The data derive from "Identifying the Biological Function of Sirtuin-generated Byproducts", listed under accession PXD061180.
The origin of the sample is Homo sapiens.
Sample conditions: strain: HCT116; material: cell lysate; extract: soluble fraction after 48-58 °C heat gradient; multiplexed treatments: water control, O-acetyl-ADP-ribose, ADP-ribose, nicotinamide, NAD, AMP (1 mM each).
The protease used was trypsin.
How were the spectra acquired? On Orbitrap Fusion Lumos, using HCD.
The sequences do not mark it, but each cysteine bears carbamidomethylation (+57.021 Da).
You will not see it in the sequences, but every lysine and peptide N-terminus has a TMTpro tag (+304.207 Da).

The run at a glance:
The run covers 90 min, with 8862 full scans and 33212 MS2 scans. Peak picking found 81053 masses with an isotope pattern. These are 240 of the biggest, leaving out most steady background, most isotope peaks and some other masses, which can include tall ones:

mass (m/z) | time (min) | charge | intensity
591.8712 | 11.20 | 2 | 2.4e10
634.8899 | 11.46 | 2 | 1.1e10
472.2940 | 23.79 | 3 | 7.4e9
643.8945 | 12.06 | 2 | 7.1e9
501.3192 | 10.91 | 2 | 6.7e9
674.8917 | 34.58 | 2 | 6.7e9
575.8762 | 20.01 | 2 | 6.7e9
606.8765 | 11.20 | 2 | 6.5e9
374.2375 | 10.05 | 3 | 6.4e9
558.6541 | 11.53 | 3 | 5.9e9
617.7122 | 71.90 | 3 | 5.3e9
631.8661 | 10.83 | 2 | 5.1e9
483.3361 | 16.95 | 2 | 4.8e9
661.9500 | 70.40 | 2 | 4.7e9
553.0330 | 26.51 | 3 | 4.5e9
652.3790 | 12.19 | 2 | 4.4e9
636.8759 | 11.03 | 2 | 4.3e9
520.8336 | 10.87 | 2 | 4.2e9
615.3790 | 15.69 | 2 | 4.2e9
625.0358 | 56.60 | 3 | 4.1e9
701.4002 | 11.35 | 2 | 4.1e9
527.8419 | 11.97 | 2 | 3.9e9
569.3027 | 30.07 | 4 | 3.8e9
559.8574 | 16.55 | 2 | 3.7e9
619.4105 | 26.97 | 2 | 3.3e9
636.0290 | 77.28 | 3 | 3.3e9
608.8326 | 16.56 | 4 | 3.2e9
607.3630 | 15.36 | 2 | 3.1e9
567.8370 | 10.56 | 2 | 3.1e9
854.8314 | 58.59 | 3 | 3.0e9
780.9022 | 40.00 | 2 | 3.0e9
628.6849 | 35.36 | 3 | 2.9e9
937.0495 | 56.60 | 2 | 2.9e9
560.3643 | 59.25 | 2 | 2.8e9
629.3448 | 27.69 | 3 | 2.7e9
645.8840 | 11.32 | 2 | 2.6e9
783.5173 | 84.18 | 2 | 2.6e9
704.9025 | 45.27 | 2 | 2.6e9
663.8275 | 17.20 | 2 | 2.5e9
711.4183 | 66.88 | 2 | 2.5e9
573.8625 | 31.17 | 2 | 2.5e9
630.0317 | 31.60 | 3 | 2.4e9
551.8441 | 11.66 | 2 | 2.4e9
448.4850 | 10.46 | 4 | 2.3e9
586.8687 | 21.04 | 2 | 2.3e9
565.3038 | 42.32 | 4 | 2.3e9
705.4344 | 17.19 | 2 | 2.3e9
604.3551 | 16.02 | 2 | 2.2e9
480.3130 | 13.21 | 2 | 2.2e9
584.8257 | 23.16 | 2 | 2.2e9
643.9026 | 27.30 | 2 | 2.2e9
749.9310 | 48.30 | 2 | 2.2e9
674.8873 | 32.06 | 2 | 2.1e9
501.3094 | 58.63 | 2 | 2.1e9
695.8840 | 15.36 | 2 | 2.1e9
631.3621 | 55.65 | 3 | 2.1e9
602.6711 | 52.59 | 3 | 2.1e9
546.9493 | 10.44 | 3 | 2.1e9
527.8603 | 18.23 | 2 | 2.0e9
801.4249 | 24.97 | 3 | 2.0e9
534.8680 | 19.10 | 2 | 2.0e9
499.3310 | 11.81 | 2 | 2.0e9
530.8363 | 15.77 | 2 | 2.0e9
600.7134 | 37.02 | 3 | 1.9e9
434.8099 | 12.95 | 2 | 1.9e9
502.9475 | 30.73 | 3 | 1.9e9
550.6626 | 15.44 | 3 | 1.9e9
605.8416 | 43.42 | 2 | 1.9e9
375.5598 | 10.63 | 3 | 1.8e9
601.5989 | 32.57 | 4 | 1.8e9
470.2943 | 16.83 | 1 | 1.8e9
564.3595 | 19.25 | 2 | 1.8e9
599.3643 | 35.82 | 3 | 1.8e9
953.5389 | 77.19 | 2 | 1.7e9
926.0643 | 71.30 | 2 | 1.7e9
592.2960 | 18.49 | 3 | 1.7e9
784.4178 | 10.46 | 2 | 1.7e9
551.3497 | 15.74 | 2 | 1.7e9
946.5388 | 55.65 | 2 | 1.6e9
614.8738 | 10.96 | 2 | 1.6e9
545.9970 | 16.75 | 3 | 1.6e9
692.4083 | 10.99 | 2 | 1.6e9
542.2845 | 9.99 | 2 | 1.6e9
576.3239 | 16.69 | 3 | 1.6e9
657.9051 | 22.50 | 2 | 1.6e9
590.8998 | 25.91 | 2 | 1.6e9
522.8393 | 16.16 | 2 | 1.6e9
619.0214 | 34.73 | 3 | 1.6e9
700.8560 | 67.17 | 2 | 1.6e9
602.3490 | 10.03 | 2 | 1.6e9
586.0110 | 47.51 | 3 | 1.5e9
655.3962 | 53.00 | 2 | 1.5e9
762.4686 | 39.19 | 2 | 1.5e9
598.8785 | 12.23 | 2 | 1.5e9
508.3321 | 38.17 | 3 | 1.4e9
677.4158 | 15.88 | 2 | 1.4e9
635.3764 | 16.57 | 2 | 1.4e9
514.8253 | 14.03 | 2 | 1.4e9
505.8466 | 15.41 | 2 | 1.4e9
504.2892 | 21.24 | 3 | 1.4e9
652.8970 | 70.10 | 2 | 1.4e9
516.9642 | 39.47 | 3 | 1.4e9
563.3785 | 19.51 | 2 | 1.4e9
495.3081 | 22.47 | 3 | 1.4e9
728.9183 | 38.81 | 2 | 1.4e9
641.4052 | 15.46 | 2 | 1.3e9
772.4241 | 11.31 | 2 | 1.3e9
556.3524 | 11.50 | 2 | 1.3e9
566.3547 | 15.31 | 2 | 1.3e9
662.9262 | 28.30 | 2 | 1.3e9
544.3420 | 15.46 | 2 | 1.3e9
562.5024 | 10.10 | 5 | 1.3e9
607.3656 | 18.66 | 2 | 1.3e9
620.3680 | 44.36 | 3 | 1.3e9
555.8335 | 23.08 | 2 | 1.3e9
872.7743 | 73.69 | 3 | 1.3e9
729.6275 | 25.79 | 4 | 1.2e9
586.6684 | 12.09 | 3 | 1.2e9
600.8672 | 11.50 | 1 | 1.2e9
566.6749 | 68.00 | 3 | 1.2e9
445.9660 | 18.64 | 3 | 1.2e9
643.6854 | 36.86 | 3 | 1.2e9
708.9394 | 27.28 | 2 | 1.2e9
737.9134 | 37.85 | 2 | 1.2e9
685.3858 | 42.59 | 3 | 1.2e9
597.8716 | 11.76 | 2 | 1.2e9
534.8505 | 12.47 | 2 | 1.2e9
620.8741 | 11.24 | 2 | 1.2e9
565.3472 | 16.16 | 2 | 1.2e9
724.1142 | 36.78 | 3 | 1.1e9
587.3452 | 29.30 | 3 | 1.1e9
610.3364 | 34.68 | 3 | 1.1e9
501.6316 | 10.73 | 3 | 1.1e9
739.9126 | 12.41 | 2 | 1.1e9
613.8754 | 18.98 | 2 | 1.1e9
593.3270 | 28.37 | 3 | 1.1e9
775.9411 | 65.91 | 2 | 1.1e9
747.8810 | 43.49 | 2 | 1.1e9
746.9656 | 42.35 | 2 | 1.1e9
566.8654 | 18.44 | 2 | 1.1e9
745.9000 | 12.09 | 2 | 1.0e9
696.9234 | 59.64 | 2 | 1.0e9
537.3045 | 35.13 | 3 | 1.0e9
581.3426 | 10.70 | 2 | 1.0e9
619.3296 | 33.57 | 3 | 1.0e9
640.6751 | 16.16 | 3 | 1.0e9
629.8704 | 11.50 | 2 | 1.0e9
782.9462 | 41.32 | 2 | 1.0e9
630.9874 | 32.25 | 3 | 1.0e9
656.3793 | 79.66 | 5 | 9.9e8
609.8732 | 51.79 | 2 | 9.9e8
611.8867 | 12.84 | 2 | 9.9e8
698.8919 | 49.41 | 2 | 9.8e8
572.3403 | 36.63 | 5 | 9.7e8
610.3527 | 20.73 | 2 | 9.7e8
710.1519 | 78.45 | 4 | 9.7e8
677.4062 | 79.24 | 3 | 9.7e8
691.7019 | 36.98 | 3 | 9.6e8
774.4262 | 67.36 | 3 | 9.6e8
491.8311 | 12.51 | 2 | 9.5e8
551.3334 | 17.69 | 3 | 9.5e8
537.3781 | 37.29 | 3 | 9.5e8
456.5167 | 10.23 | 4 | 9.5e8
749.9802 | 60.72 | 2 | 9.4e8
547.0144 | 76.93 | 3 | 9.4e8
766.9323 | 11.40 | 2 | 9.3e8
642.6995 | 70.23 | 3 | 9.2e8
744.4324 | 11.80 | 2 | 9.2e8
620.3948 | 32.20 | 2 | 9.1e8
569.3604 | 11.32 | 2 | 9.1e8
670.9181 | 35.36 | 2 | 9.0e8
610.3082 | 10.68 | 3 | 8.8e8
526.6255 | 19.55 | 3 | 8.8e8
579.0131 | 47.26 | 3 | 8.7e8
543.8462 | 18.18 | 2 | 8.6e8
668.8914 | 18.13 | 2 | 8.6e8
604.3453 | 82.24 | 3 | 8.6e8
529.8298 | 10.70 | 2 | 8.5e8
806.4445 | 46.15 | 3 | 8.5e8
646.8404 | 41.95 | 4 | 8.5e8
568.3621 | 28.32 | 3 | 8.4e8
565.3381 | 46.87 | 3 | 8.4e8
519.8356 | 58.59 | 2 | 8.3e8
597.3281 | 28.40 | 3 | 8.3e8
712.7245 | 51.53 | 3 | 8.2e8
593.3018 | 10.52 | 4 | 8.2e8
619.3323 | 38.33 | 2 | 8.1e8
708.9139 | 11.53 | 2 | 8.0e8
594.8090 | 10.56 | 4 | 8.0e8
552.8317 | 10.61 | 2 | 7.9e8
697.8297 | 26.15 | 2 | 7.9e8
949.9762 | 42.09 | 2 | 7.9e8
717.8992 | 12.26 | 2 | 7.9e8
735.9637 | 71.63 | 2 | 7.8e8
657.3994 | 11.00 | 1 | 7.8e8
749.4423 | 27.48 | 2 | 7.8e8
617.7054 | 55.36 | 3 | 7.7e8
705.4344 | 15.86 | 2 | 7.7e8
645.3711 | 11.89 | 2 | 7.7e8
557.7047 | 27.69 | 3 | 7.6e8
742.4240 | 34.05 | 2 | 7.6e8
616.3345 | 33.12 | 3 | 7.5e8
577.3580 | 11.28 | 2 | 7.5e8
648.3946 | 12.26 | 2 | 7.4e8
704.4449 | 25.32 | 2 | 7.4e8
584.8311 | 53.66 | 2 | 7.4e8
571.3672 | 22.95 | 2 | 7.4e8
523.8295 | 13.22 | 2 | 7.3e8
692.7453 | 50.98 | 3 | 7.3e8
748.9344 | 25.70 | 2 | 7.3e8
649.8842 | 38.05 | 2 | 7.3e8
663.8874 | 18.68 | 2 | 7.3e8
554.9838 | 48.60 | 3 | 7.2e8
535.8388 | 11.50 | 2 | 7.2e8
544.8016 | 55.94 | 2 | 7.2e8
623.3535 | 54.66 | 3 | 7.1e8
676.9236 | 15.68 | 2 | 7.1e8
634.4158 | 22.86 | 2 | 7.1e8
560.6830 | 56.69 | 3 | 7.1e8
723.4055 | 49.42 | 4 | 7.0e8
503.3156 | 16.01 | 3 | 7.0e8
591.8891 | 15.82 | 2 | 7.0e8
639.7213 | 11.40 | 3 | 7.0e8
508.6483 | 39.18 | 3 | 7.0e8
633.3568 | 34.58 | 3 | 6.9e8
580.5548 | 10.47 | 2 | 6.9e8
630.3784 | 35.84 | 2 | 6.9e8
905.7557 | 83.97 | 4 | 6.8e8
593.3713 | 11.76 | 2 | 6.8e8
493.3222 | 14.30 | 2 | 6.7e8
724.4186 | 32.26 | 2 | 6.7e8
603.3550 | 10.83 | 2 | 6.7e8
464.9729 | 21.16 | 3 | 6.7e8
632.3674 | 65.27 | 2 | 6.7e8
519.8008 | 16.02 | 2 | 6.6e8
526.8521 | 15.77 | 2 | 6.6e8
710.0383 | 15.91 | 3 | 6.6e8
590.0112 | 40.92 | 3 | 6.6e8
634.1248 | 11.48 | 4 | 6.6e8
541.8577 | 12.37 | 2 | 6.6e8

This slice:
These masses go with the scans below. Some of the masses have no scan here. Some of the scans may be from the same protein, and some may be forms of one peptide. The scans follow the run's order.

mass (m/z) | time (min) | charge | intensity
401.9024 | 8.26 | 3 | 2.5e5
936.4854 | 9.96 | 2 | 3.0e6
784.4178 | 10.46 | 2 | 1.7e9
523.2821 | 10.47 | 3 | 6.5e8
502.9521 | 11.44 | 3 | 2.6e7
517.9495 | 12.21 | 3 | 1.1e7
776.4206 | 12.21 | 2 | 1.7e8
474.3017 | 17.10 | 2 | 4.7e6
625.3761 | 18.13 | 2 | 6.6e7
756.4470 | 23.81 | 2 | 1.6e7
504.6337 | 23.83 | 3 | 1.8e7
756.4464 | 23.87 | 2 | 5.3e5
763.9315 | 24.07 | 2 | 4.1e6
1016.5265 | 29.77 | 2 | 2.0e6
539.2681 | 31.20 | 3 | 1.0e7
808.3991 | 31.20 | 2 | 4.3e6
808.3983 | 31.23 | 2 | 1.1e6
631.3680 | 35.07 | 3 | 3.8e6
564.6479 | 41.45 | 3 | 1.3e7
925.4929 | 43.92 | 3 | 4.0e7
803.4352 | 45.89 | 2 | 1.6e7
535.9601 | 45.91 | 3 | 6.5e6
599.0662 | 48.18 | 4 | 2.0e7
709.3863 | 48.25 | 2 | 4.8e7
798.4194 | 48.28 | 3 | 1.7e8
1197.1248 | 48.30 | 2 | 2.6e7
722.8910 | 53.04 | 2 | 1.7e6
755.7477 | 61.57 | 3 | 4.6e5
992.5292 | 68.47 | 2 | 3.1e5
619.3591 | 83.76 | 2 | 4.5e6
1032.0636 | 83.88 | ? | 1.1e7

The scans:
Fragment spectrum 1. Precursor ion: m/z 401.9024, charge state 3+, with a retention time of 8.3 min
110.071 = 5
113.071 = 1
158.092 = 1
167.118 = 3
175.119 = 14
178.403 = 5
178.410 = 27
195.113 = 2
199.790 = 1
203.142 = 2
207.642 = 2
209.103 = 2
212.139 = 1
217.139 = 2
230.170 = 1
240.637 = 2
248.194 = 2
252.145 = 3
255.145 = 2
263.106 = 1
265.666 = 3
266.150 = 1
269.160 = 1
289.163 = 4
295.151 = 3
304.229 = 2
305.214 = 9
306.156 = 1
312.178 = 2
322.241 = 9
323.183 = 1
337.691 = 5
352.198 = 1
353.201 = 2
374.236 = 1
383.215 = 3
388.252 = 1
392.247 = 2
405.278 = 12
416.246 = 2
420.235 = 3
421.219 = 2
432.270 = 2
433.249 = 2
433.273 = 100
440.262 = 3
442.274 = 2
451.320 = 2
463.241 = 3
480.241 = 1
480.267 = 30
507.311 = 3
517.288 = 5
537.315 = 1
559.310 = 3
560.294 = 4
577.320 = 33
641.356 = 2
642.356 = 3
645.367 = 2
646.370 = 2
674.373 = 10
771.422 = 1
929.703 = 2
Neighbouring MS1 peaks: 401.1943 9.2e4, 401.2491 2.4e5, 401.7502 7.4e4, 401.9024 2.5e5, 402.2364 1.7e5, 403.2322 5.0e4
Marked peaks: 175.119 (y1 +R), 312.178 (y2 +H), 383.215 (y3 +A), 480.267 (y4 +P), 240.637 (y4++), 577.320 (y5 +P), 289.163 (y5++), 674.373 (y6 +P), 337.691 (y6++), 771.422 (y7 +P), 433.273 (b1 +Q), 158.092 (y1-NH3), 295.151 (y2-NH3), 463.241 (y4-NH3), 560.294 (y5-NH3), 405.278 (a1), 167.118 (int PP-CO), 195.113 (int PP), 209.103 (int AH), 266.150 (int PPA), 306.156 (int PAH), 110.071 (H immonium), 305.214 (tag ion)
Best candidate: QPPPPAHR
Estimated probability: 0.99
Other candidates: none close

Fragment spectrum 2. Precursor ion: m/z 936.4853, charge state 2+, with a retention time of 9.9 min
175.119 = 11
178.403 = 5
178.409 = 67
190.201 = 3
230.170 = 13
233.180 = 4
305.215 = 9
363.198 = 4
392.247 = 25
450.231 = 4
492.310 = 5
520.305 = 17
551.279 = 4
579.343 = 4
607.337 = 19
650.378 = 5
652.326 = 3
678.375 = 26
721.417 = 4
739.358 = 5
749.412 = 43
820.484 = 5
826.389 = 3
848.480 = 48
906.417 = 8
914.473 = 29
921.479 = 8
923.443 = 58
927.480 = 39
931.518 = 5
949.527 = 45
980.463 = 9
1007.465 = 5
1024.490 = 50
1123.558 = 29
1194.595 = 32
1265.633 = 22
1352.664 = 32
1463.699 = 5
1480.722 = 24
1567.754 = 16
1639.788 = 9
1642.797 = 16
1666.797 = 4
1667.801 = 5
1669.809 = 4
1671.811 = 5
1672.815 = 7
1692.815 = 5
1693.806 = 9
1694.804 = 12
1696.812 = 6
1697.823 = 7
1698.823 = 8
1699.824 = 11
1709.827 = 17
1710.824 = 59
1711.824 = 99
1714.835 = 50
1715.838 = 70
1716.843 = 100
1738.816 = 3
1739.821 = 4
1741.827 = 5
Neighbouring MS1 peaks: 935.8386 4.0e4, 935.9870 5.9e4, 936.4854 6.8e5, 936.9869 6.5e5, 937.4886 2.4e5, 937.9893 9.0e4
Marked peaks: 175.119 (y1 +R), 363.198 (y3 +ST), 450.231 (y4 +S), 551.279 (y5 +T), 652.326 (y6 +T), 739.358 (y7 +S), 826.389 (y8 +S), 923.443 (y9 +P), 1024.490 (y10 +T), 1123.558 (y11 +V), 1194.595 (y12 +A), 1265.633 (y13 +A), 1352.664 (y14 +S), 1480.722 (y15 +Q), 392.247 (b1 +S), 520.305 (b2 +Q), 607.337 (b3 +S), 678.375 (b4 +A), 749.412 (b5 +A), 848.480 (b6 +V), 949.527 (b7 +T), 906.417 (y9-NH3), 1007.465 (y10-NH3), 1463.699 (y15-NH3), 931.518 (b7-H2O), 492.310 (a2), 579.343 (a3), 650.378 (a4), 721.417 (a5), 820.484 (a6), 927.480 (p-H2O++), 305.215 (tag ion)
Best candidate: SQSAAVTPSSTTSSTR
Estimated probability: 0.99
Other candidates: none close

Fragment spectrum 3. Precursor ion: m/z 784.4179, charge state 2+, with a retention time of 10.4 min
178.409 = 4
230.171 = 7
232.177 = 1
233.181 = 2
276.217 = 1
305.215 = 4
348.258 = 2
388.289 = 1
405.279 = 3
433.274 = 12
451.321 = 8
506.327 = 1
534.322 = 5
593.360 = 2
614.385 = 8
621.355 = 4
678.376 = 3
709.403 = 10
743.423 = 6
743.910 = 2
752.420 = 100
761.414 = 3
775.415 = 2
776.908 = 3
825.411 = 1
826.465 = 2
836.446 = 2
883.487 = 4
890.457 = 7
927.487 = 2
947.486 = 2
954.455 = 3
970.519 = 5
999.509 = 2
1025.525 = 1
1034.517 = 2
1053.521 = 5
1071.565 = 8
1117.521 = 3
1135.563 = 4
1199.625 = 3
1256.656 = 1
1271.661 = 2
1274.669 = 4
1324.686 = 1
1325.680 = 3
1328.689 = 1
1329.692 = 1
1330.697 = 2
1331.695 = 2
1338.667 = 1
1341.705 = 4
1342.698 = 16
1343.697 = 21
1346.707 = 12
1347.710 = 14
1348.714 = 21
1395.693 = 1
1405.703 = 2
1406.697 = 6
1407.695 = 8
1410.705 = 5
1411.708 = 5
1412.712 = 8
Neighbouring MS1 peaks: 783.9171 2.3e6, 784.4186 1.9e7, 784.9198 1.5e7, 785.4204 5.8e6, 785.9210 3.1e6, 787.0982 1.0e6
Marked peaks: 451.321 (y1 +K), 614.385 (y2 +Y), 743.423 (y3 +E), 890.457 (y4 +M(ox)), 947.486 (y5 +G), 1034.517 (y6 +S), 1135.563 (y7 +T), 433.274 (b1 +Q), 534.322 (b2 +T), 621.355 (b3 +S), 678.376 (b4 +G), 825.411 (b5 +M(ox)), 954.455 (b6 +E), 1117.521 (b7 +Y), 826.465 (y4-CH4SO), 883.487 (y5-CH4SO), 970.519 (y6-CH4SO), 1071.565 (y7-CH4SO), 761.414 (b5-CH4SO), 1053.521 (b7-CH4SO), 405.279 (a1), 506.327 (a2), 593.360 (a3), 752.420 (p-CH4SO++), 775.415 (p-H2O++), 305.215 (tag ion)
Best candidate: QTSGM(ox)EYK
Estimated probability: 0.99
Other candidates: none close

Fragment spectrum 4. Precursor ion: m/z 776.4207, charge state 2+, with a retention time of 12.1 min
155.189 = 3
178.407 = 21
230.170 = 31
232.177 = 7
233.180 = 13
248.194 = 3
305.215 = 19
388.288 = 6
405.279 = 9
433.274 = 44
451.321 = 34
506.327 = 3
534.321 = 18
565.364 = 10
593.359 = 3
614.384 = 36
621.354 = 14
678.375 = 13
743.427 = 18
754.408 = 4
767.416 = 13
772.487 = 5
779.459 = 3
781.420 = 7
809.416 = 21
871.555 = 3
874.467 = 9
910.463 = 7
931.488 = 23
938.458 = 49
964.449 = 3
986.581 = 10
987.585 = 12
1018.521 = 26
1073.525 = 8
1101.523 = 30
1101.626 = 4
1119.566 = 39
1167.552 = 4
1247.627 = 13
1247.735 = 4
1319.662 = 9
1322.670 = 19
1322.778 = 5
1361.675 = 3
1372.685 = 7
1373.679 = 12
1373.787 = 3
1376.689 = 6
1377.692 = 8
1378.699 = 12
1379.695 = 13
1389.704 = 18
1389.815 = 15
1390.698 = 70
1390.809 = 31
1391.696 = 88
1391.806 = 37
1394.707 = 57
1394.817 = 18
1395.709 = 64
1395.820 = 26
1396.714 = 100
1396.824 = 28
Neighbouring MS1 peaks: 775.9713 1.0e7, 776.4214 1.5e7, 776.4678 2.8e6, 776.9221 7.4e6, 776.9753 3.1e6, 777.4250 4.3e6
Relative to scan 3, the neutral mass is about 15.99 Da lighter. The peaks in common include scan 3's b1, b2, b3, b4, y1, y2 and y3. Moved by the same mass: scan 3's b5 to 809.416, b6 to 938.458, b7 to 1101.523, y4 to 874.467, y5 to 931.488.
Marked peaks: 451.321 (y1 +K), 614.384 (y2 +Y), 743.427 (y3 +E), 874.467 (y4 +M), 931.488 (y5 +G), 1018.521 (y6 +S), 1119.566 (y7 +T), 433.274 (b1 +Q), 534.321 (b2 +T), 621.354 (b3 +S), 678.375 (b4 +G), 809.416 (b5 +M), 938.458 (b6 +E), 1101.523 (b7 +Y), 405.279 (a1), 506.327 (a2), 593.359 (a3), 781.420 (a5), 910.463 (a6), 1073.525 (a7), 767.416 (p-H2O++), 305.215 (tag ion)
Best candidate: QTSGMEYK
Estimated probability: 0.99
Other candidates: none close

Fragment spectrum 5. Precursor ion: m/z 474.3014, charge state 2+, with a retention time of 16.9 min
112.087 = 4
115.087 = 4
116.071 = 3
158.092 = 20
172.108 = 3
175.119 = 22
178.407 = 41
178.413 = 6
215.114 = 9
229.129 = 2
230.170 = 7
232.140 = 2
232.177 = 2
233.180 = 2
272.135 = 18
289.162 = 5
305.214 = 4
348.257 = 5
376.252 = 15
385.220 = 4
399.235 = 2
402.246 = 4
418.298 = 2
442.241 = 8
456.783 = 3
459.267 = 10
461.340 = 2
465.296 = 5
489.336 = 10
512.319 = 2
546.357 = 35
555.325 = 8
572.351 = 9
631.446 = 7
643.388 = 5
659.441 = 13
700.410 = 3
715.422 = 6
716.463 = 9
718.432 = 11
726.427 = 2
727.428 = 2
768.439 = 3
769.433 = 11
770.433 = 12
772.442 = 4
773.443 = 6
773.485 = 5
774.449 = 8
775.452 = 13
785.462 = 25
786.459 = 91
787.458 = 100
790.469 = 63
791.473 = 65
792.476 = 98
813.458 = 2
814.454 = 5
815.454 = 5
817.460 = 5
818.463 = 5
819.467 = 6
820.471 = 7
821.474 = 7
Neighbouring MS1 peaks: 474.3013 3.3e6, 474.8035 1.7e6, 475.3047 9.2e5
Marked peaks: 175.119 (y1 +R), 232.140 (y2 +G), 289.162 (y3 +G), 402.246 (y4 +L), 459.267 (y5 +G), 572.351 (y6 +L), 376.252 (b1 +A), 489.336 (b2 +L), 546.357 (b3 +G), 659.441 (b4 +L), 716.463 (b5 +G), 773.485 (b6 +G), 158.092 (y1-NH3), 215.114 (y2-NH3), 272.135 (y3-NH3), 385.220 (y4-NH3), 442.241 (y5-NH3), 555.325 (y6-NH3), 348.257 (a1), 461.340 (a2), 631.446 (a4), 465.296 (p-H2O++), 112.087 (R-NH3 immonium), 305.214 (tag ion)
Best candidate: ALGLGGR
Estimated probability: 0.99
Other candidates: none close

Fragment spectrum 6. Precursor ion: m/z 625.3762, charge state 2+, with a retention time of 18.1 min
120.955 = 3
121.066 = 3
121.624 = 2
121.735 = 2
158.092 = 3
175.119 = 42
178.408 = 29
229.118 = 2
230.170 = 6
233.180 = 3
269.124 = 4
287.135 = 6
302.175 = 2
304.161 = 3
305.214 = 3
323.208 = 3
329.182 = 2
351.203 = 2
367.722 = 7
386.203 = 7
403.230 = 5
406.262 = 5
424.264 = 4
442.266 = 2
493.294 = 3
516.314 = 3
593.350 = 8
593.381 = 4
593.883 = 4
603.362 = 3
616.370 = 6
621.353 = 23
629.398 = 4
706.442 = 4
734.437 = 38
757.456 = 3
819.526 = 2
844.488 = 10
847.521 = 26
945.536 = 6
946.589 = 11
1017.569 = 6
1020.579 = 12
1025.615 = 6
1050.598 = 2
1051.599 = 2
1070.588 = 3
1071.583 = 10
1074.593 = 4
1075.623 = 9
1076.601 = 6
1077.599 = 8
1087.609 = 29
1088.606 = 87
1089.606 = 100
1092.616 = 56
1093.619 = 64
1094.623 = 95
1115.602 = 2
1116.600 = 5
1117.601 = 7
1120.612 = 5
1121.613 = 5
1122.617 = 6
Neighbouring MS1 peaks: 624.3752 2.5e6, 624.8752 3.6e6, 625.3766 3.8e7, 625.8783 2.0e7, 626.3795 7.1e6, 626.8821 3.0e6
Marked peaks: 175.119 (y1 +R), 304.161 (y2 +E), 403.230 (y3 +V), 516.314 (y4 +I), 629.398 (y5 +L), 757.456 (y6 +Q), 844.488 (y7 +S), 406.262 (b1 +T), 493.294 (b2 +S), 621.353 (b3 +Q), 734.437 (b4 +L), 847.521 (b5 +I), 946.589 (b6 +V), 1075.623 (b7 +E), 158.092 (y1-NH3), 287.135 (y2-NH3), 386.203 (y3-NH3), 706.442 (a4), 819.526 (a5), 616.370 (p-H2O++), 329.182 (int SQL), 442.266 (int SQLI), 305.214 (tag ion)
Best candidate: TSQLIVER
Estimated probability: 0.99
Other candidates: none close

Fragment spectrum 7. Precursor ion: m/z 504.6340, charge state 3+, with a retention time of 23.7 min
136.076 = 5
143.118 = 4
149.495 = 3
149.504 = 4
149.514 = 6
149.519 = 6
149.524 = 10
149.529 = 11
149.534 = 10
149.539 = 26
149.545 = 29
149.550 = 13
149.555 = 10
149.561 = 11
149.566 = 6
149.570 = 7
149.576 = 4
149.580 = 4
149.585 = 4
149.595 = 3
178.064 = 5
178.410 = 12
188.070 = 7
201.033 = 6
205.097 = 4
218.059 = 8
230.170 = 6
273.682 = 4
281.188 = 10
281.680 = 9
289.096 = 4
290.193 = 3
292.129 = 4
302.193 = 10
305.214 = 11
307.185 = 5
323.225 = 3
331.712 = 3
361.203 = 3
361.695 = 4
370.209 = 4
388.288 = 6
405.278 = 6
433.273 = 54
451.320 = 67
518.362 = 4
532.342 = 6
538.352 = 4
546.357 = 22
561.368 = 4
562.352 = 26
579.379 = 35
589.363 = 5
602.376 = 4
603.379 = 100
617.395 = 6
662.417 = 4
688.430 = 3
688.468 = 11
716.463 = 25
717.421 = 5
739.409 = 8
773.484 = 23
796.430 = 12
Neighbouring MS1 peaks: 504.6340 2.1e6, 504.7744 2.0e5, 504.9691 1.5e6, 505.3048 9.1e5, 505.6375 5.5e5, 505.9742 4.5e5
Marked peaks: 451.320 (y1 +K), 579.379 (y2 +Q), 290.193 (y2++), 739.409 (y3 +C), 370.209 (y3++), 796.430 (y4 +G), 433.273 (b1 +Q), 546.357 (b2 +L), 603.379 (b3 +G), 716.463 (b4 +L), 773.484 (b5 +G), 561.368 (y2-H2O), 562.352 (y2-NH3), 281.680 (y2-NH3++), 361.695 (y3-NH3++), 405.278 (a1), 518.362 (a2), 688.468 (a4), 218.059 (int GC), 289.096 (int CQ), 305.214 (tag ion)
Best candidate: QLGLGCQK
Estimated probability: 0.99
Other candidates: none close

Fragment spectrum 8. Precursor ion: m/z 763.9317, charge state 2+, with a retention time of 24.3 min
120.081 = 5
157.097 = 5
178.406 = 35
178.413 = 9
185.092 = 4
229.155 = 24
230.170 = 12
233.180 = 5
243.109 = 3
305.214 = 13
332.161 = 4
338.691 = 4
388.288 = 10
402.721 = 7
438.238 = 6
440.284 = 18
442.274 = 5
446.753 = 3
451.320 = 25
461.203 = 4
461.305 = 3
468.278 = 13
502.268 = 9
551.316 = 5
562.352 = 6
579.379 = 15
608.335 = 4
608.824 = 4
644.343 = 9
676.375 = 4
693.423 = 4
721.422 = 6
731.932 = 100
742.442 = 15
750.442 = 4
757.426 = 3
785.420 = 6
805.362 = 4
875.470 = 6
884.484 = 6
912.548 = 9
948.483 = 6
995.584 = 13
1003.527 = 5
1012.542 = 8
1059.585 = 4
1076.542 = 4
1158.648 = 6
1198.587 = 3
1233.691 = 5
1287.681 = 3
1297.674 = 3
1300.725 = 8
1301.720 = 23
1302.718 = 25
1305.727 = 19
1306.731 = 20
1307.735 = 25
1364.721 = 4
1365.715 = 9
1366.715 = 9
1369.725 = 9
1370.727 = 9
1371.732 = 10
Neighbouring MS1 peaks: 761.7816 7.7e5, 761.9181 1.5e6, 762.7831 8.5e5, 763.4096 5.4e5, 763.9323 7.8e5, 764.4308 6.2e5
Marked peaks: 451.320 (y1 +K), 579.379 (y2 +Q), 742.442 (y3 +Y), 912.548 (y5 +GL), 1059.585 (y6 +M(ox)), 468.278 (b1 +Y), 785.420 (b4 +M(ox)GL), 948.483 (b5 +Y), 1076.542 (b6 +Q), 562.352 (y2-NH3), 995.584 (y6-CH4SO), 551.316 (b2-CH4SO), 608.335 (b3-CH4SO), 721.422 (b4-CH4SO), 884.484 (b5-CH4SO), 1012.542 (b6-CH4SO), 440.284 (a1), 644.343 (a3), 757.426 (a4), 731.932 (p-CH4SO++), 305.214 (tag ion)
Best candidate: YM(ox)GLYQK
Estimated probability: 0.99
Other candidates: none close

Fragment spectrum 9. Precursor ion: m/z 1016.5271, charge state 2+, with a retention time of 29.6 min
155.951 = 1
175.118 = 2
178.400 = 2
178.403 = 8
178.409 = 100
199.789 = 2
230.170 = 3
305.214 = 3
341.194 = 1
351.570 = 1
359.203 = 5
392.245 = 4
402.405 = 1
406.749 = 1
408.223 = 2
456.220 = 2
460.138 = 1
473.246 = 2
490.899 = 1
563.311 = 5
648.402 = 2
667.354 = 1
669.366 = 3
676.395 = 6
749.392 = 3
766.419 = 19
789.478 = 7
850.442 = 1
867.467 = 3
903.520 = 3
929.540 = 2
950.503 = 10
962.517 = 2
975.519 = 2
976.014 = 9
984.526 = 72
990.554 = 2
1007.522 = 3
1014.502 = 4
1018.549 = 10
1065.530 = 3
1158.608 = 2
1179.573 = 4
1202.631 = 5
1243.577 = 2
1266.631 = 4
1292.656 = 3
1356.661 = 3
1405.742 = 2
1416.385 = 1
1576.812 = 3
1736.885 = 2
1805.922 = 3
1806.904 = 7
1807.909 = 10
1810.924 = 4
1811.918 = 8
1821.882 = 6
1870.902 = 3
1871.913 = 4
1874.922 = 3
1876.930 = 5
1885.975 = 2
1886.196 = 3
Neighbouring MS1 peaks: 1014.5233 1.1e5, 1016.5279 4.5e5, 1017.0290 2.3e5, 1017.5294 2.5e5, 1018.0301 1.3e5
Marked peaks: 175.118 (y1 +R), 359.203 (y3 +PS), 473.246 (y4 +N), 669.366 (y6 +PV), 766.419 (y7 +P), 867.467 (y8 +T), 1014.502 (y9 +M(ox)), 1243.577 (y11 +ND), 1356.661 (y12 +L), 392.245 (b1 +S), 563.311 (b3 +GN), 676.395 (b4 +L), 789.478 (b5 +L), 903.520 (b6 +N), 1018.549 (b7 +D), 1266.631 (b9 +M(ox)T), 341.194 (y3-H2O), 456.220 (y4-NH3), 749.392 (y7-NH3), 850.442 (y8-NH3), 950.503 (y9-CH4SO), 1065.530 (y10-CH4SO), 1179.573 (y11-CH4SO), 1292.656 (y12-CH4SO), 1405.742 (y13-CH4SO), 1576.812 (y15-CH4SO), 1202.631 (b9-CH4SO), 648.402 (a4), 990.554 (a7), 984.526 (p-CH4SO++), 1007.522 (p-H2O++), 408.223 (int PPVN), 305.214 (tag ion)
Best candidate: SGNLLNDM(ox)TPPVNPSR
Estimated probability: 0.99
Other candidates: none close

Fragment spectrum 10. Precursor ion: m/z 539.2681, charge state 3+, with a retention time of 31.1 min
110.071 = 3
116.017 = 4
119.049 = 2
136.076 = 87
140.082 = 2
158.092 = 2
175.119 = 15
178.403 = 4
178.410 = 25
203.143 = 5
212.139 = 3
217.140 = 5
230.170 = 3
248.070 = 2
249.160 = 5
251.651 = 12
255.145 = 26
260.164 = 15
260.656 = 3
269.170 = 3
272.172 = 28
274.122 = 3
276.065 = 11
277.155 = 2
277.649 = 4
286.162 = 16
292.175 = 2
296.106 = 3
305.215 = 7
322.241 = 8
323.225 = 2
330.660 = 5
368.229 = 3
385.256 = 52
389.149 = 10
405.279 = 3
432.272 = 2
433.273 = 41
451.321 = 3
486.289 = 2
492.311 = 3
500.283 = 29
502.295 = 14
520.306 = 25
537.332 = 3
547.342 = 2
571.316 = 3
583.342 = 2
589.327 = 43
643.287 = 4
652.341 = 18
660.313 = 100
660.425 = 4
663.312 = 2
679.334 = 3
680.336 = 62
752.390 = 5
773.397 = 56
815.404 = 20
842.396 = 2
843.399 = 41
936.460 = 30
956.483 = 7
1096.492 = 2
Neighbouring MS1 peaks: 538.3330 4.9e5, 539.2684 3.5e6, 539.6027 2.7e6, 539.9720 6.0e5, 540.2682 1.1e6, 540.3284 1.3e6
Marked peaks: 175.119 (y1 +R), 272.172 (y2 +P), 385.256 (y3 +L), 500.283 (y4 +D), 660.313 (y5 +C), 330.660 (y5++), 773.397 (y6 +L), 936.460 (y7 +Y), 1096.492 (y8 +C), 433.273 (b1 +Q), 520.306 (b2 +S), 680.336 (b3 +C), 843.399 (b4 +Y), 956.483 (b5 +L), 158.092 (y1-NH3), 255.145 (y2-NH3), 368.229 (y3-NH3), 643.287 (y5-NH3), 502.295 (b2-H2O), 663.312 (b3-NH3), 405.279 (a1), 492.311 (a2), 652.341 (a3), 815.404 (a4), 248.070 (int SC), 249.160 (int YL-CO), 274.122 (int LC), 276.065 (int CD), 277.155 (int YL), 389.149 (int LCD), 136.076 (Y immonium), 305.215 (tag ion)
Best candidate: QSCYLCDLPR
Estimated probability: 0.99
Other candidates: none close

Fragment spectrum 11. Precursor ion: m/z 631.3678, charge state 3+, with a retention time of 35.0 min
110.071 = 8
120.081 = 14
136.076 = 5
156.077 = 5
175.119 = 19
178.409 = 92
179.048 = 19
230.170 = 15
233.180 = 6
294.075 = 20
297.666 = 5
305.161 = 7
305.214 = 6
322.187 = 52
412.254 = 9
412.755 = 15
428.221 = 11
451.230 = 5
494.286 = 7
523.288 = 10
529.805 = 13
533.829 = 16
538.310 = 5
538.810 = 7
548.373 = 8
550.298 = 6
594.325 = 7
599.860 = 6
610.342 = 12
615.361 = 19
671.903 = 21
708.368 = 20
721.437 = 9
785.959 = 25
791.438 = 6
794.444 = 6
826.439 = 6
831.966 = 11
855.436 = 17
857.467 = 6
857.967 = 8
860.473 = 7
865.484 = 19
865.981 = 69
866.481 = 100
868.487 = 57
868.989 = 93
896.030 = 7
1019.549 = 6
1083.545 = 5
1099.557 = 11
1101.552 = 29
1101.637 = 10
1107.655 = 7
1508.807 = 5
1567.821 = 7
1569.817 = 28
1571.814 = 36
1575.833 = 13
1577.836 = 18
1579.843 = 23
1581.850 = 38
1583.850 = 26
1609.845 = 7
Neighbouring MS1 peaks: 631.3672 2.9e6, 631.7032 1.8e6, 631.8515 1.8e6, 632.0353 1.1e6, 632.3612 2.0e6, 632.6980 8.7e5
Marked peaks: 175.119 (y1 +R), 322.187 (y2 +F), 451.230 (y3 +E), 550.298 (y4 +V), 826.439 (y6 +YL), 533.829 (b5++), 615.361 (b6++ +Y), 671.903 (b7++ +L), 721.437 (b8++ +V), 785.959 (b9++ +E), 305.161 (y2-NH3), 120.081 (F immonium), 136.076 (Y immonium), 305.214 (tag ion)
Best candidate: GASNKYLVEFR
Estimated probability: 0.99
Other candidates: none close

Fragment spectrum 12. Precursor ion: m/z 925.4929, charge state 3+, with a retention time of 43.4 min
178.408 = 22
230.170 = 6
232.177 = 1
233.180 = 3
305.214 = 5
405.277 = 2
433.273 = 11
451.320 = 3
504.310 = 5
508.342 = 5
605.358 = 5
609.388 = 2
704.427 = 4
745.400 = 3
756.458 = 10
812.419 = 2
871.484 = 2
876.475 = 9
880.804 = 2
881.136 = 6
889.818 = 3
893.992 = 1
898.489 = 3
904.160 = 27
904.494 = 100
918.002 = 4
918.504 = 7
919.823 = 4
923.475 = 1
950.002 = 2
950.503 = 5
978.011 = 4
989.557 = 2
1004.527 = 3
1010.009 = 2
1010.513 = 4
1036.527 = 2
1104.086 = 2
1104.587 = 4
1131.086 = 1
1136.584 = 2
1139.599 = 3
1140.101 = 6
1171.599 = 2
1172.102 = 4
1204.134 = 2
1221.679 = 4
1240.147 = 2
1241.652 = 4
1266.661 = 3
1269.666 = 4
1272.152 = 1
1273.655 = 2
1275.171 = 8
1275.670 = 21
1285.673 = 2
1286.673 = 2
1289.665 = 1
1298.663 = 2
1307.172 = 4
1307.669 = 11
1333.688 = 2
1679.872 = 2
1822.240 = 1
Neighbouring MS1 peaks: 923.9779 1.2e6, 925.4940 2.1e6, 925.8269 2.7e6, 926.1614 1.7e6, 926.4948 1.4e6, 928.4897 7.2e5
Marked peaks: 451.320 (y1 +K), 508.342 (y2 +G), 609.388 (y3 +T), 756.458 (y4 +F), 871.484 (y5 +D), 1285.673 (y9), 950.002 (y14++), 1171.599 (y19++), 433.273 (b1 +Q), 504.310 (b2 +A), 605.358 (b3 +T), 704.427 (b4 +V), 876.475 (b6 +GD), 989.557 (b7 +I), 1333.688 (b10 +NTE), 745.400 (b11++ +R), 1010.009 (b16++), 1221.679 (y9-CH4SO), 918.002 (y14-CH4SO++), 1139.599 (y19-CH4SO++), 405.277 (a1), 904.160 (p-CH4SO+++), 919.823 (p-NH3+++), 305.214 (tag ion), 918.504 (y14-CH4SO++ M+1), 1010.513 (b16++ M+1), 1140.101 (y19-CH4SO++ M+1), 1172.102 (y19++ M+1), 1286.673 (y9 M+1)
Best candidate: QATVGDINTERPGM(ox)LDFTGK
Estimated probability: 0.99
Other candidates: none close

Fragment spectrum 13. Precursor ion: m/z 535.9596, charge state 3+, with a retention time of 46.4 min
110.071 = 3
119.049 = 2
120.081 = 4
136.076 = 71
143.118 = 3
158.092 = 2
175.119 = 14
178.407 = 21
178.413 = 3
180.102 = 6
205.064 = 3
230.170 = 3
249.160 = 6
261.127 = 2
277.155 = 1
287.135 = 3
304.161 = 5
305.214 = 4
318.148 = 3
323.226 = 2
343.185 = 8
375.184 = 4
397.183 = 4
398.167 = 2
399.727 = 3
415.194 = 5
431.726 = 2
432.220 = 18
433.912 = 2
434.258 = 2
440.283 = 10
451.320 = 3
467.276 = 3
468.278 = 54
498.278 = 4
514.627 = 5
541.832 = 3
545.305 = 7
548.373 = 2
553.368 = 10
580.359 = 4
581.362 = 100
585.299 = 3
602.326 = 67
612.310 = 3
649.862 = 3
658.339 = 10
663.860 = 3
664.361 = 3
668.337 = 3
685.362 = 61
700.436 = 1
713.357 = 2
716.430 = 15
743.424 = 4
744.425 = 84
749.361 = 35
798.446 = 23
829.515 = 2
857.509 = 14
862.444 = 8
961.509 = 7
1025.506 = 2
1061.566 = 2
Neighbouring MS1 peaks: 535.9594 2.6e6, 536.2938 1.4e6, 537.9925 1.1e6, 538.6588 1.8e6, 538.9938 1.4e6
Marked peaks: 175.119 (y1 +R), 304.161 (y2 +E), 432.220 (y3 +Q), 545.305 (y4 +I), 602.326 (y5 +G), 749.361 (y6 +M(ox)), 375.184 (y6++), 862.444 (y7 +I), 431.726 (y7++), 1025.506 (y8 +Y), 468.278 (b1 +Y), 581.362 (b2 +I), 744.425 (b3 +Y), 857.509 (b4 +I), 1061.566 (b6 +M(ox)G), 158.092 (y1-NH3), 287.135 (y2-NH3), 415.194 (y3-NH3), 585.299 (y5-NH3), 685.362 (y6-CH4SO), 343.185 (y6-CH4SO++), 798.446 (y7-CH4SO), 399.727 (y7-CH4SO++), 961.509 (y8-CH4SO), 440.283 (a1), 553.368 (a2), 716.430 (a3), 829.515 (a4), 514.627 (p-CH4SO+++), 205.064 (int M(ox)G), 249.160 (int IY-CO), 261.127 (int IM(ox)), 277.155 (int IY), 318.148 (int IM(ox)G), 136.076 (Y immonium), 305.214 (tag ion)
Best candidate: YIYIM(ox)GIQER
Estimated probability: 0.99
Other candidates: none close

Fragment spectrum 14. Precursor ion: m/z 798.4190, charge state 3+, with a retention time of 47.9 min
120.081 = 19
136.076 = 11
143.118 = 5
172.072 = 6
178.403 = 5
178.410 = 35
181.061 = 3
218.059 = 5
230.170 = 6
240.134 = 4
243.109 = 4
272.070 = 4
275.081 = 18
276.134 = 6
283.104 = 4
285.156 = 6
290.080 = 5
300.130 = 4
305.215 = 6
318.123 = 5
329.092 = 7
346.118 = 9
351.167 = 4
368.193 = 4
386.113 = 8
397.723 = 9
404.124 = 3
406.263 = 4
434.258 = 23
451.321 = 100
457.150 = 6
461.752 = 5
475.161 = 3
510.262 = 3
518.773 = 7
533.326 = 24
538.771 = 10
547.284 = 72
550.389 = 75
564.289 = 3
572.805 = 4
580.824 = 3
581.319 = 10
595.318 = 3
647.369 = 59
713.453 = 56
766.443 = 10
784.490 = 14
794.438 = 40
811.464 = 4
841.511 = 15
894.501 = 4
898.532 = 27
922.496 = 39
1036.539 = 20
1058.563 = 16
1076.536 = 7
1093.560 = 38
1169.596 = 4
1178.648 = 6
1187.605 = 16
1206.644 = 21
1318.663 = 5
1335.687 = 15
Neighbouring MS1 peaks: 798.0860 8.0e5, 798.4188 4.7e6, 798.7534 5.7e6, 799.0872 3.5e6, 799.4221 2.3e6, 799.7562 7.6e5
Marked peaks: 451.321 (y1 +K), 550.389 (y2 +V), 713.453 (y3 +Y), 784.490 (y4 +A), 841.511 (y5 +G), 898.532 (y6 +G), 1058.563 (y7 +C), 1187.605 (y8 +E), 434.258 (b1 +E), 533.326 (b2 +V), 647.369 (b3 +N), 794.438 (b4 +F), 922.496 (b5 +Q), 1036.539 (b6 +N), 1093.560 (b7 +G), 1206.644 (b8 +I), 1335.687 (b9 +E), 1169.596 (y8-H2O), 1076.536 (b7-NH3), 1318.663 (b9-NH3), 406.263 (a1), 766.443 (a4), 894.501 (a5), 1178.648 (a8), 172.072 (int NG), 218.059 (int CG), 243.109 (int QN), 272.070 (int EC-H2O), 275.081 (int CGG), 276.134 (int FQ), 285.156 (int NGI), 290.080 (int EC), 300.130 (int QNG), 346.118 (int CGGA), 404.124 (int ECGG), 120.081 (F immonium), 136.076 (Y immonium), 305.215 (tag ion)
Best candidate: EVNFQNGIECGGAYVK
Estimated probability: 0.99
Other candidates: none close

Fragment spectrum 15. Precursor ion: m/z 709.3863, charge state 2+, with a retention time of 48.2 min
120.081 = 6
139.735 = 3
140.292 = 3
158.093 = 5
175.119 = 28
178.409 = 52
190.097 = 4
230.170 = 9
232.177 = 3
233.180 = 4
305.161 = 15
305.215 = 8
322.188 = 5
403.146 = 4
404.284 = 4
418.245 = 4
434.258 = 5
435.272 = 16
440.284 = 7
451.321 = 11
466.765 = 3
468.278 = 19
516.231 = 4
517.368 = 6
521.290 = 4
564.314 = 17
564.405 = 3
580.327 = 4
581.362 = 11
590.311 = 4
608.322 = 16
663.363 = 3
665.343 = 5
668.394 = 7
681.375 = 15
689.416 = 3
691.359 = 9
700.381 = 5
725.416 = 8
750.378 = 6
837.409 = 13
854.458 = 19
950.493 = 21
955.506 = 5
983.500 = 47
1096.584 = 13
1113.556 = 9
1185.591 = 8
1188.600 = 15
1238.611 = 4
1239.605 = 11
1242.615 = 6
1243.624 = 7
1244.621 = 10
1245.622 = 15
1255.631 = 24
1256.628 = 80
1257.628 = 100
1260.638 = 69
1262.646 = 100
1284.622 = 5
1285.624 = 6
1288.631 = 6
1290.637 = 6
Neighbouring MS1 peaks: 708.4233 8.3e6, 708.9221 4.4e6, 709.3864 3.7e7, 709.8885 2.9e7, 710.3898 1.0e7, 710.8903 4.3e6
Marked peaks: 175.119 (y1 +R), 322.188 (y2 +F), 435.272 (y3 +I), 564.314 (y4 +E), 750.378 (y6 +GE), 837.409 (y7 +S), 950.493 (y8 +L), 468.278 (b1 +Y), 581.362 (b2 +L), 668.394 (b3 +S), 725.416 (b4 +G), 854.458 (b5 +E), 983.500 (b6 +E), 1096.584 (b7 +I), 158.093 (y1-NH3), 305.161 (y2-NH3), 418.245 (y3-NH3), 440.284 (a1), 955.506 (a6), 700.381 (p-H2O++), 403.146 (int SGEE), 120.081 (F immonium), 305.215 (tag ion)
Best candidate: YLSGEEIFR
Estimated probability: 0.99
Other candidates: none close

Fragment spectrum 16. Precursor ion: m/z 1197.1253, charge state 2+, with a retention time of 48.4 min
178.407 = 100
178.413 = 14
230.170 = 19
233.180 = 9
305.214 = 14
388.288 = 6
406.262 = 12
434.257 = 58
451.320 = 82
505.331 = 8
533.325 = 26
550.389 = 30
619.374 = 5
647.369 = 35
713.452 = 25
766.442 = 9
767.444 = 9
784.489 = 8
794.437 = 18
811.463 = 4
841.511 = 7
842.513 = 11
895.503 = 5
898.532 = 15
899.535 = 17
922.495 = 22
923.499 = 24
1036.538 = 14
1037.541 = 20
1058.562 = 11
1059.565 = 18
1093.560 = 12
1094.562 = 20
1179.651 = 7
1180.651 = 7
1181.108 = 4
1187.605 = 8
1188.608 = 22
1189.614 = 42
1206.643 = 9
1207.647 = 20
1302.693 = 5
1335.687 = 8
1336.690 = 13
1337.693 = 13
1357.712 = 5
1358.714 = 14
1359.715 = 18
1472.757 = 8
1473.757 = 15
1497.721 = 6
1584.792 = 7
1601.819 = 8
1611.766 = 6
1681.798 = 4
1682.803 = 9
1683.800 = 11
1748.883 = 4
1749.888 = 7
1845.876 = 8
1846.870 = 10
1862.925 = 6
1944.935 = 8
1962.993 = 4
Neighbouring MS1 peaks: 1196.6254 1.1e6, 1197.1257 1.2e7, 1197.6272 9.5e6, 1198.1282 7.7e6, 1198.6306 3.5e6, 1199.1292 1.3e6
The same neutral mass as scan 14, in a different charge state. Shared peaks include that scan's y1, y2, y3, y4, y5, y6, y7 and y8.
Marked peaks: 451.320 (y1 +K), 550.389 (y2 +V), 713.452 (y3 +Y), 784.489 (y4 +A), 841.511 (y5 +G), 898.532 (y6 +G), 1058.562 (y7 +C), 1187.605 (y8 +E), 1357.712 (y10 +GI), 434.257 (b1 +E), 533.325 (b2 +V), 647.369 (b3 +N), 794.437 (b4 +F), 922.495 (b5 +Q), 1036.538 (b6 +N), 1093.560 (b7 +G), 1206.643 (b8 +I), 1335.687 (b9 +E), 1189.614 (b8-NH3), 406.262 (a1), 505.331 (a2), 619.374 (a3), 766.442 (a4), 1188.608 (p-NH3++), 305.214 (tag ion), 899.535 (y6 M+1), 923.499 (b5 M+1)
Best candidate: EVNFQNGIECGGAYVK
Estimated probability: 0.99
Other candidates: none close

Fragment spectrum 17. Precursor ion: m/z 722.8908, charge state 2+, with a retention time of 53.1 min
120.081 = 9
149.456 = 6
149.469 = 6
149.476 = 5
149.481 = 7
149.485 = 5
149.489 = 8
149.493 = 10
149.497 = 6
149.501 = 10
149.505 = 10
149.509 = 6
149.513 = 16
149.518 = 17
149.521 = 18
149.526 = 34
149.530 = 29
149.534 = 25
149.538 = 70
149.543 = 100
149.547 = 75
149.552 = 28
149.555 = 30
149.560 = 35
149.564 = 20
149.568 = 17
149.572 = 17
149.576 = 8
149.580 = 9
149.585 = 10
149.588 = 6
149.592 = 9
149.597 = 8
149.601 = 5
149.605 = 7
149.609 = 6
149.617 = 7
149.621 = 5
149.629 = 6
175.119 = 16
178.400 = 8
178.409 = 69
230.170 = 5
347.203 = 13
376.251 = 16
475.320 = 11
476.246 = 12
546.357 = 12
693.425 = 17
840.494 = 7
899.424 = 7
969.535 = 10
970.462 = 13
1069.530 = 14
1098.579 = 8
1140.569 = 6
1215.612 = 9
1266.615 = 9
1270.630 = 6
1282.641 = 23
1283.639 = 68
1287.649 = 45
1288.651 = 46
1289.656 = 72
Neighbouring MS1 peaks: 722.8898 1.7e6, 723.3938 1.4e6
Marked peaks: 175.119 (y1 +R), 347.203 (y3 +TA), 476.246 (y4 +E), 899.424 (y7 +FFE), 970.462 (y8 +A), 1069.530 (y9 +V), 376.251 (b1 +A), 475.320 (b2 +V), 546.357 (b3 +A), 693.425 (b4 +F), 840.494 (b5 +F), 969.535 (b6 +E), 1098.579 (b7 +E), 120.081 (F immonium)
Best candidate: AVAFFEETAR
Estimated probability: 0.90
Other candidates: none close

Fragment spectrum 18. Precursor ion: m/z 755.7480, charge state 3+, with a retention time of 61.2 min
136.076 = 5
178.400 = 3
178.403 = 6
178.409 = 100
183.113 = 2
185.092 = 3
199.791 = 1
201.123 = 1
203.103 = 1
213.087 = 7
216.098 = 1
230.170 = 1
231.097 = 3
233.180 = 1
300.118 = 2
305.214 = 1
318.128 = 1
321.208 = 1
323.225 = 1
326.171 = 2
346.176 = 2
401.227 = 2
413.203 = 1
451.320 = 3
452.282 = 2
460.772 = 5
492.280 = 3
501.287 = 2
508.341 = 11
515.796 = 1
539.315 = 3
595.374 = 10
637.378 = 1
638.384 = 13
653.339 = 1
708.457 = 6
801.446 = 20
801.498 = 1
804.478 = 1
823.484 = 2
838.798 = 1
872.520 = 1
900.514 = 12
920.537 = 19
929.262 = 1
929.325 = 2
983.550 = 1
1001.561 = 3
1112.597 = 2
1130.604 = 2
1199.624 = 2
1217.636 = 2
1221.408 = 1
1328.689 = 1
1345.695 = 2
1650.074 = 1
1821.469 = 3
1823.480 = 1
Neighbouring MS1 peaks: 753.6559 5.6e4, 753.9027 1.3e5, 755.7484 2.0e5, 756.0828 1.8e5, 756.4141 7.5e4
Marked peaks: 451.320 (y1 +K), 508.341 (y2 +G), 595.374 (y3 +S), 708.457 (y4 +L), 823.484 (y5 +D), 920.537 (y6 +P), 460.772 (y6++), 452.282 (b1 +F), 539.315 (b2 +S), 638.384 (b3 +V), 801.446 (b4 +Y), 900.514 (b5 +V), 1001.561 (b6 +T), 1130.604 (b7 +E), 1217.636 (b8 +S), 1345.695 (b9 +Q), 515.796 (y7-H2O++), 983.550 (b6-H2O), 1112.597 (b7-H2O), 1199.624 (b8-H2O), 872.520 (a5), 183.113 (int VT-H2O), 185.092 (int PD-CO), 201.123 (int VT), 203.103 (int TE-CO), 213.087 (int PD), 216.098 (int SQ), 231.097 (int TE), 300.118 (int TES-H2O), 318.128 (int TES), 326.171 (int PDL), 413.203 (int PDLS), 136.076 (Y immonium), 305.214 (tag ion)
Best candidate: FSVYVTESQPDLSGK
Estimated probability: 0.99
Other candidates: none close

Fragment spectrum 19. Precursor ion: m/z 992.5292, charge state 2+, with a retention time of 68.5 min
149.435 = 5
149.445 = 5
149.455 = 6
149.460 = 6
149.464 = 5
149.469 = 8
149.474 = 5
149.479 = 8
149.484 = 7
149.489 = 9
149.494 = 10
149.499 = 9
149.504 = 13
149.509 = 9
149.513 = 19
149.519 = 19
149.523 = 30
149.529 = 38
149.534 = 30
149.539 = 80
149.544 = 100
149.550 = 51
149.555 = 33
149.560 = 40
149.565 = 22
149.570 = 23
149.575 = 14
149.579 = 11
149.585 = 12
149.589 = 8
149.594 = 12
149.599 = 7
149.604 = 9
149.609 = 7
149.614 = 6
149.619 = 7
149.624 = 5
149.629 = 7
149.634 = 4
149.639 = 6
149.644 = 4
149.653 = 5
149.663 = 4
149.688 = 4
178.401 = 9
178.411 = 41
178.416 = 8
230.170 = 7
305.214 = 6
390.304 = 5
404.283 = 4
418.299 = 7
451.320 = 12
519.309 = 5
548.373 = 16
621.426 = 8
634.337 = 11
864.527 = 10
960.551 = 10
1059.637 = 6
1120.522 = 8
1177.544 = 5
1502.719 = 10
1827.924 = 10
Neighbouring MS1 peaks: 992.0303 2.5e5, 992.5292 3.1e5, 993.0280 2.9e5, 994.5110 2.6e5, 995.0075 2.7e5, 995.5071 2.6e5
Marked peaks: 451.320 (y1 +K), 621.426 (y3 +GL), 864.527 (y5 +GW), 404.283 (b1 +V), 519.309 (b2 +D), 634.337 (b3 +D), 1120.522 (b7), 1177.544 (b8 +G), 305.214 (tag ion)
Best candidate: VDDWANDGWGLK
Estimated probability: 0.70
Other candidates: another sequence or form (0.30)

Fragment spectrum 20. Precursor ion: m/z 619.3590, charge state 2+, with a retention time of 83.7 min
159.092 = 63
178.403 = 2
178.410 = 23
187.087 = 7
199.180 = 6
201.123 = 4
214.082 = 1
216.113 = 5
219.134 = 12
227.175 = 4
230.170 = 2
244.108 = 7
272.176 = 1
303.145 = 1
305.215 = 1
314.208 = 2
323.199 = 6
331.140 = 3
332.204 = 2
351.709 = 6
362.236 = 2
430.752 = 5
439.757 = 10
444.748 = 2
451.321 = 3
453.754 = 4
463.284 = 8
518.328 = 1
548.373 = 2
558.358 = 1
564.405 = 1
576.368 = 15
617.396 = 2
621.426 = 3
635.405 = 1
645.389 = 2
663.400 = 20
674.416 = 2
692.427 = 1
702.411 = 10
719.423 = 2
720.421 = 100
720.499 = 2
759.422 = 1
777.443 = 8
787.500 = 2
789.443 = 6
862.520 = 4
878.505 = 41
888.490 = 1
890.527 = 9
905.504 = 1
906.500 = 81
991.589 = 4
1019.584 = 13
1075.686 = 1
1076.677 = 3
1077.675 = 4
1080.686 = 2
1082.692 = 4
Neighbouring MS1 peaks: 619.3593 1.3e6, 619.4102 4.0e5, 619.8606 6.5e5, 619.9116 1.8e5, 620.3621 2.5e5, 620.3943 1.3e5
Marked peaks: 219.134 (y2 +LS), 362.236 (b1 +G), 463.284 (b2 +T), 576.368 (b3 +L), 663.400 (b4 +S), 720.421 (b5 +G), 906.500 (b6 +W), 1019.584 (b7 +I), 201.123 (y2-H2O), 314.208 (y3-H2O), 558.358 (b3-H2O), 645.389 (b4-H2O), 702.411 (b5-H2O), 888.490 (b6-H2O), 548.373 (a3), 635.405 (a4), 692.427 (a5), 878.505 (a6), 991.589 (a7), 199.180 (int IL-CO), 216.113 (int GW-CO), 227.175 (int IL), 244.108 (int GW), 331.140 (int SGW), 159.092 (W immonium), 305.215 (tag ion)
Best candidate: GTLSGWILS
Estimated probability: 0.99
Other candidates: none close

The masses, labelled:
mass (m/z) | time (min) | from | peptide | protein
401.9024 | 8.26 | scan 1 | QPPPPAHR | IRF2BP2
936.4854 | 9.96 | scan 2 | SQSAAVTPSSTTSSTR | ADRM1
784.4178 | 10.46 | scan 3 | QTSGM(ox)EYK | CANX
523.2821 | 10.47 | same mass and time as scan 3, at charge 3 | QTSGM(ox)EYK | CANX
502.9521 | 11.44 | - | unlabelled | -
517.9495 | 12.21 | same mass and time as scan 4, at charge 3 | QTSGMEYK | CANX
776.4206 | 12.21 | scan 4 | QTSGMEYK | CANX
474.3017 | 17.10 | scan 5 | ALGLGGR | IRF2BP2
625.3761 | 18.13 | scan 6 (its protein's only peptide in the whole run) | TSQLIVER | YKT6 (rests on one peptide)
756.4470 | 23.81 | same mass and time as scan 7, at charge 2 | QLGLGCQK | ACY1
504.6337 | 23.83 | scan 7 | QLGLGCQK | ACY1
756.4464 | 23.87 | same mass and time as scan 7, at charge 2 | QLGLGCQK | ACY1
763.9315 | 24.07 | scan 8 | YM(ox)GLYQK | ME2
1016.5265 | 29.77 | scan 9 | SGNLLNDM(ox)TPPVNPSR | CANX
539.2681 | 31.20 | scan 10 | QSCYLCDLPR | IRF2BP2 (or a close relative)
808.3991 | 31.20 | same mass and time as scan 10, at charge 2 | QSCYLCDLPR | IRF2BP2 (or a close relative)
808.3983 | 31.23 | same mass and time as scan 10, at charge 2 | QSCYLCDLPR | IRF2BP2 (or a close relative)
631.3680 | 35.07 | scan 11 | GASNKYLVEFR | ADRM1
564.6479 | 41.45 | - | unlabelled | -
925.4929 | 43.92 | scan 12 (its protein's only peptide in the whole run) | QATVGDINTERPGM(ox)LDFTGK | DBI (rests on one peptide)
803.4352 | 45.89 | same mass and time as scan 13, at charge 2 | YIYIM(ox)GIQER | ME2
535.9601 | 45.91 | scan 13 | YIYIM(ox)GIQER | ME2
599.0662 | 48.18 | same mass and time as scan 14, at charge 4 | EVNFQNGIECGGAYVK | CANX
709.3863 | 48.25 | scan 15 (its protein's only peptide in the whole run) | YLSGEEIFR | MAN1A1 (rests on one peptide)
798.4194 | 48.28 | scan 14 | EVNFQNGIECGGAYVK | CANX
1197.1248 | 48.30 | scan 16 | EVNFQNGIECGGAYVK | CANX
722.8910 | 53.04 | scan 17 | AVAFFEETAR | ACY1
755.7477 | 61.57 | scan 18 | FSVYVTESQPDLSGK | EIF2B1
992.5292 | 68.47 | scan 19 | VDDWANDGWGLK (uncertain) | CANX, if the peptide is right
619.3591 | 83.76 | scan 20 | GTLSGWILS | CANX
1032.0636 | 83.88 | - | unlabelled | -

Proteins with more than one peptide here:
- Scans 1, 5 and 10: 3 peptides of Interferon regulatory factor 2-binding protein 2 (IRF2BP2, Q7Z5L9). These scans cover residues 14-23, 202-208 and 260-267 of its 587 residues. 1 of the peptides could also come from a close relative.
- Scans 2 and 11: 2 peptides of Proteasomal ubiquitin receptor ADRM1 (ADRM1, Q16186). These scans cover residues 17-27 and 211-226 of its 407 residues.
- Scans 3, 4, 9, 14, 16 and 20: 4 peptides of Calnexin (CANX, P27824). These scans cover residues 78-86, 151-166, 259-274 and 508-515 of its 592 residues. Scan 19 may belong here too.
- Scans 7 and 17: 2 peptides of Aminoacylase-1 (ACY1, Q03154). These scans cover residues 34-51 of its 408 residues.
- Scans 8 and 13: 2 peptides of NAD-dependent malic enzyme, mitochondrial (ME2, P23368). These scans cover residues 82-91 and 218-224 of its 584 residues.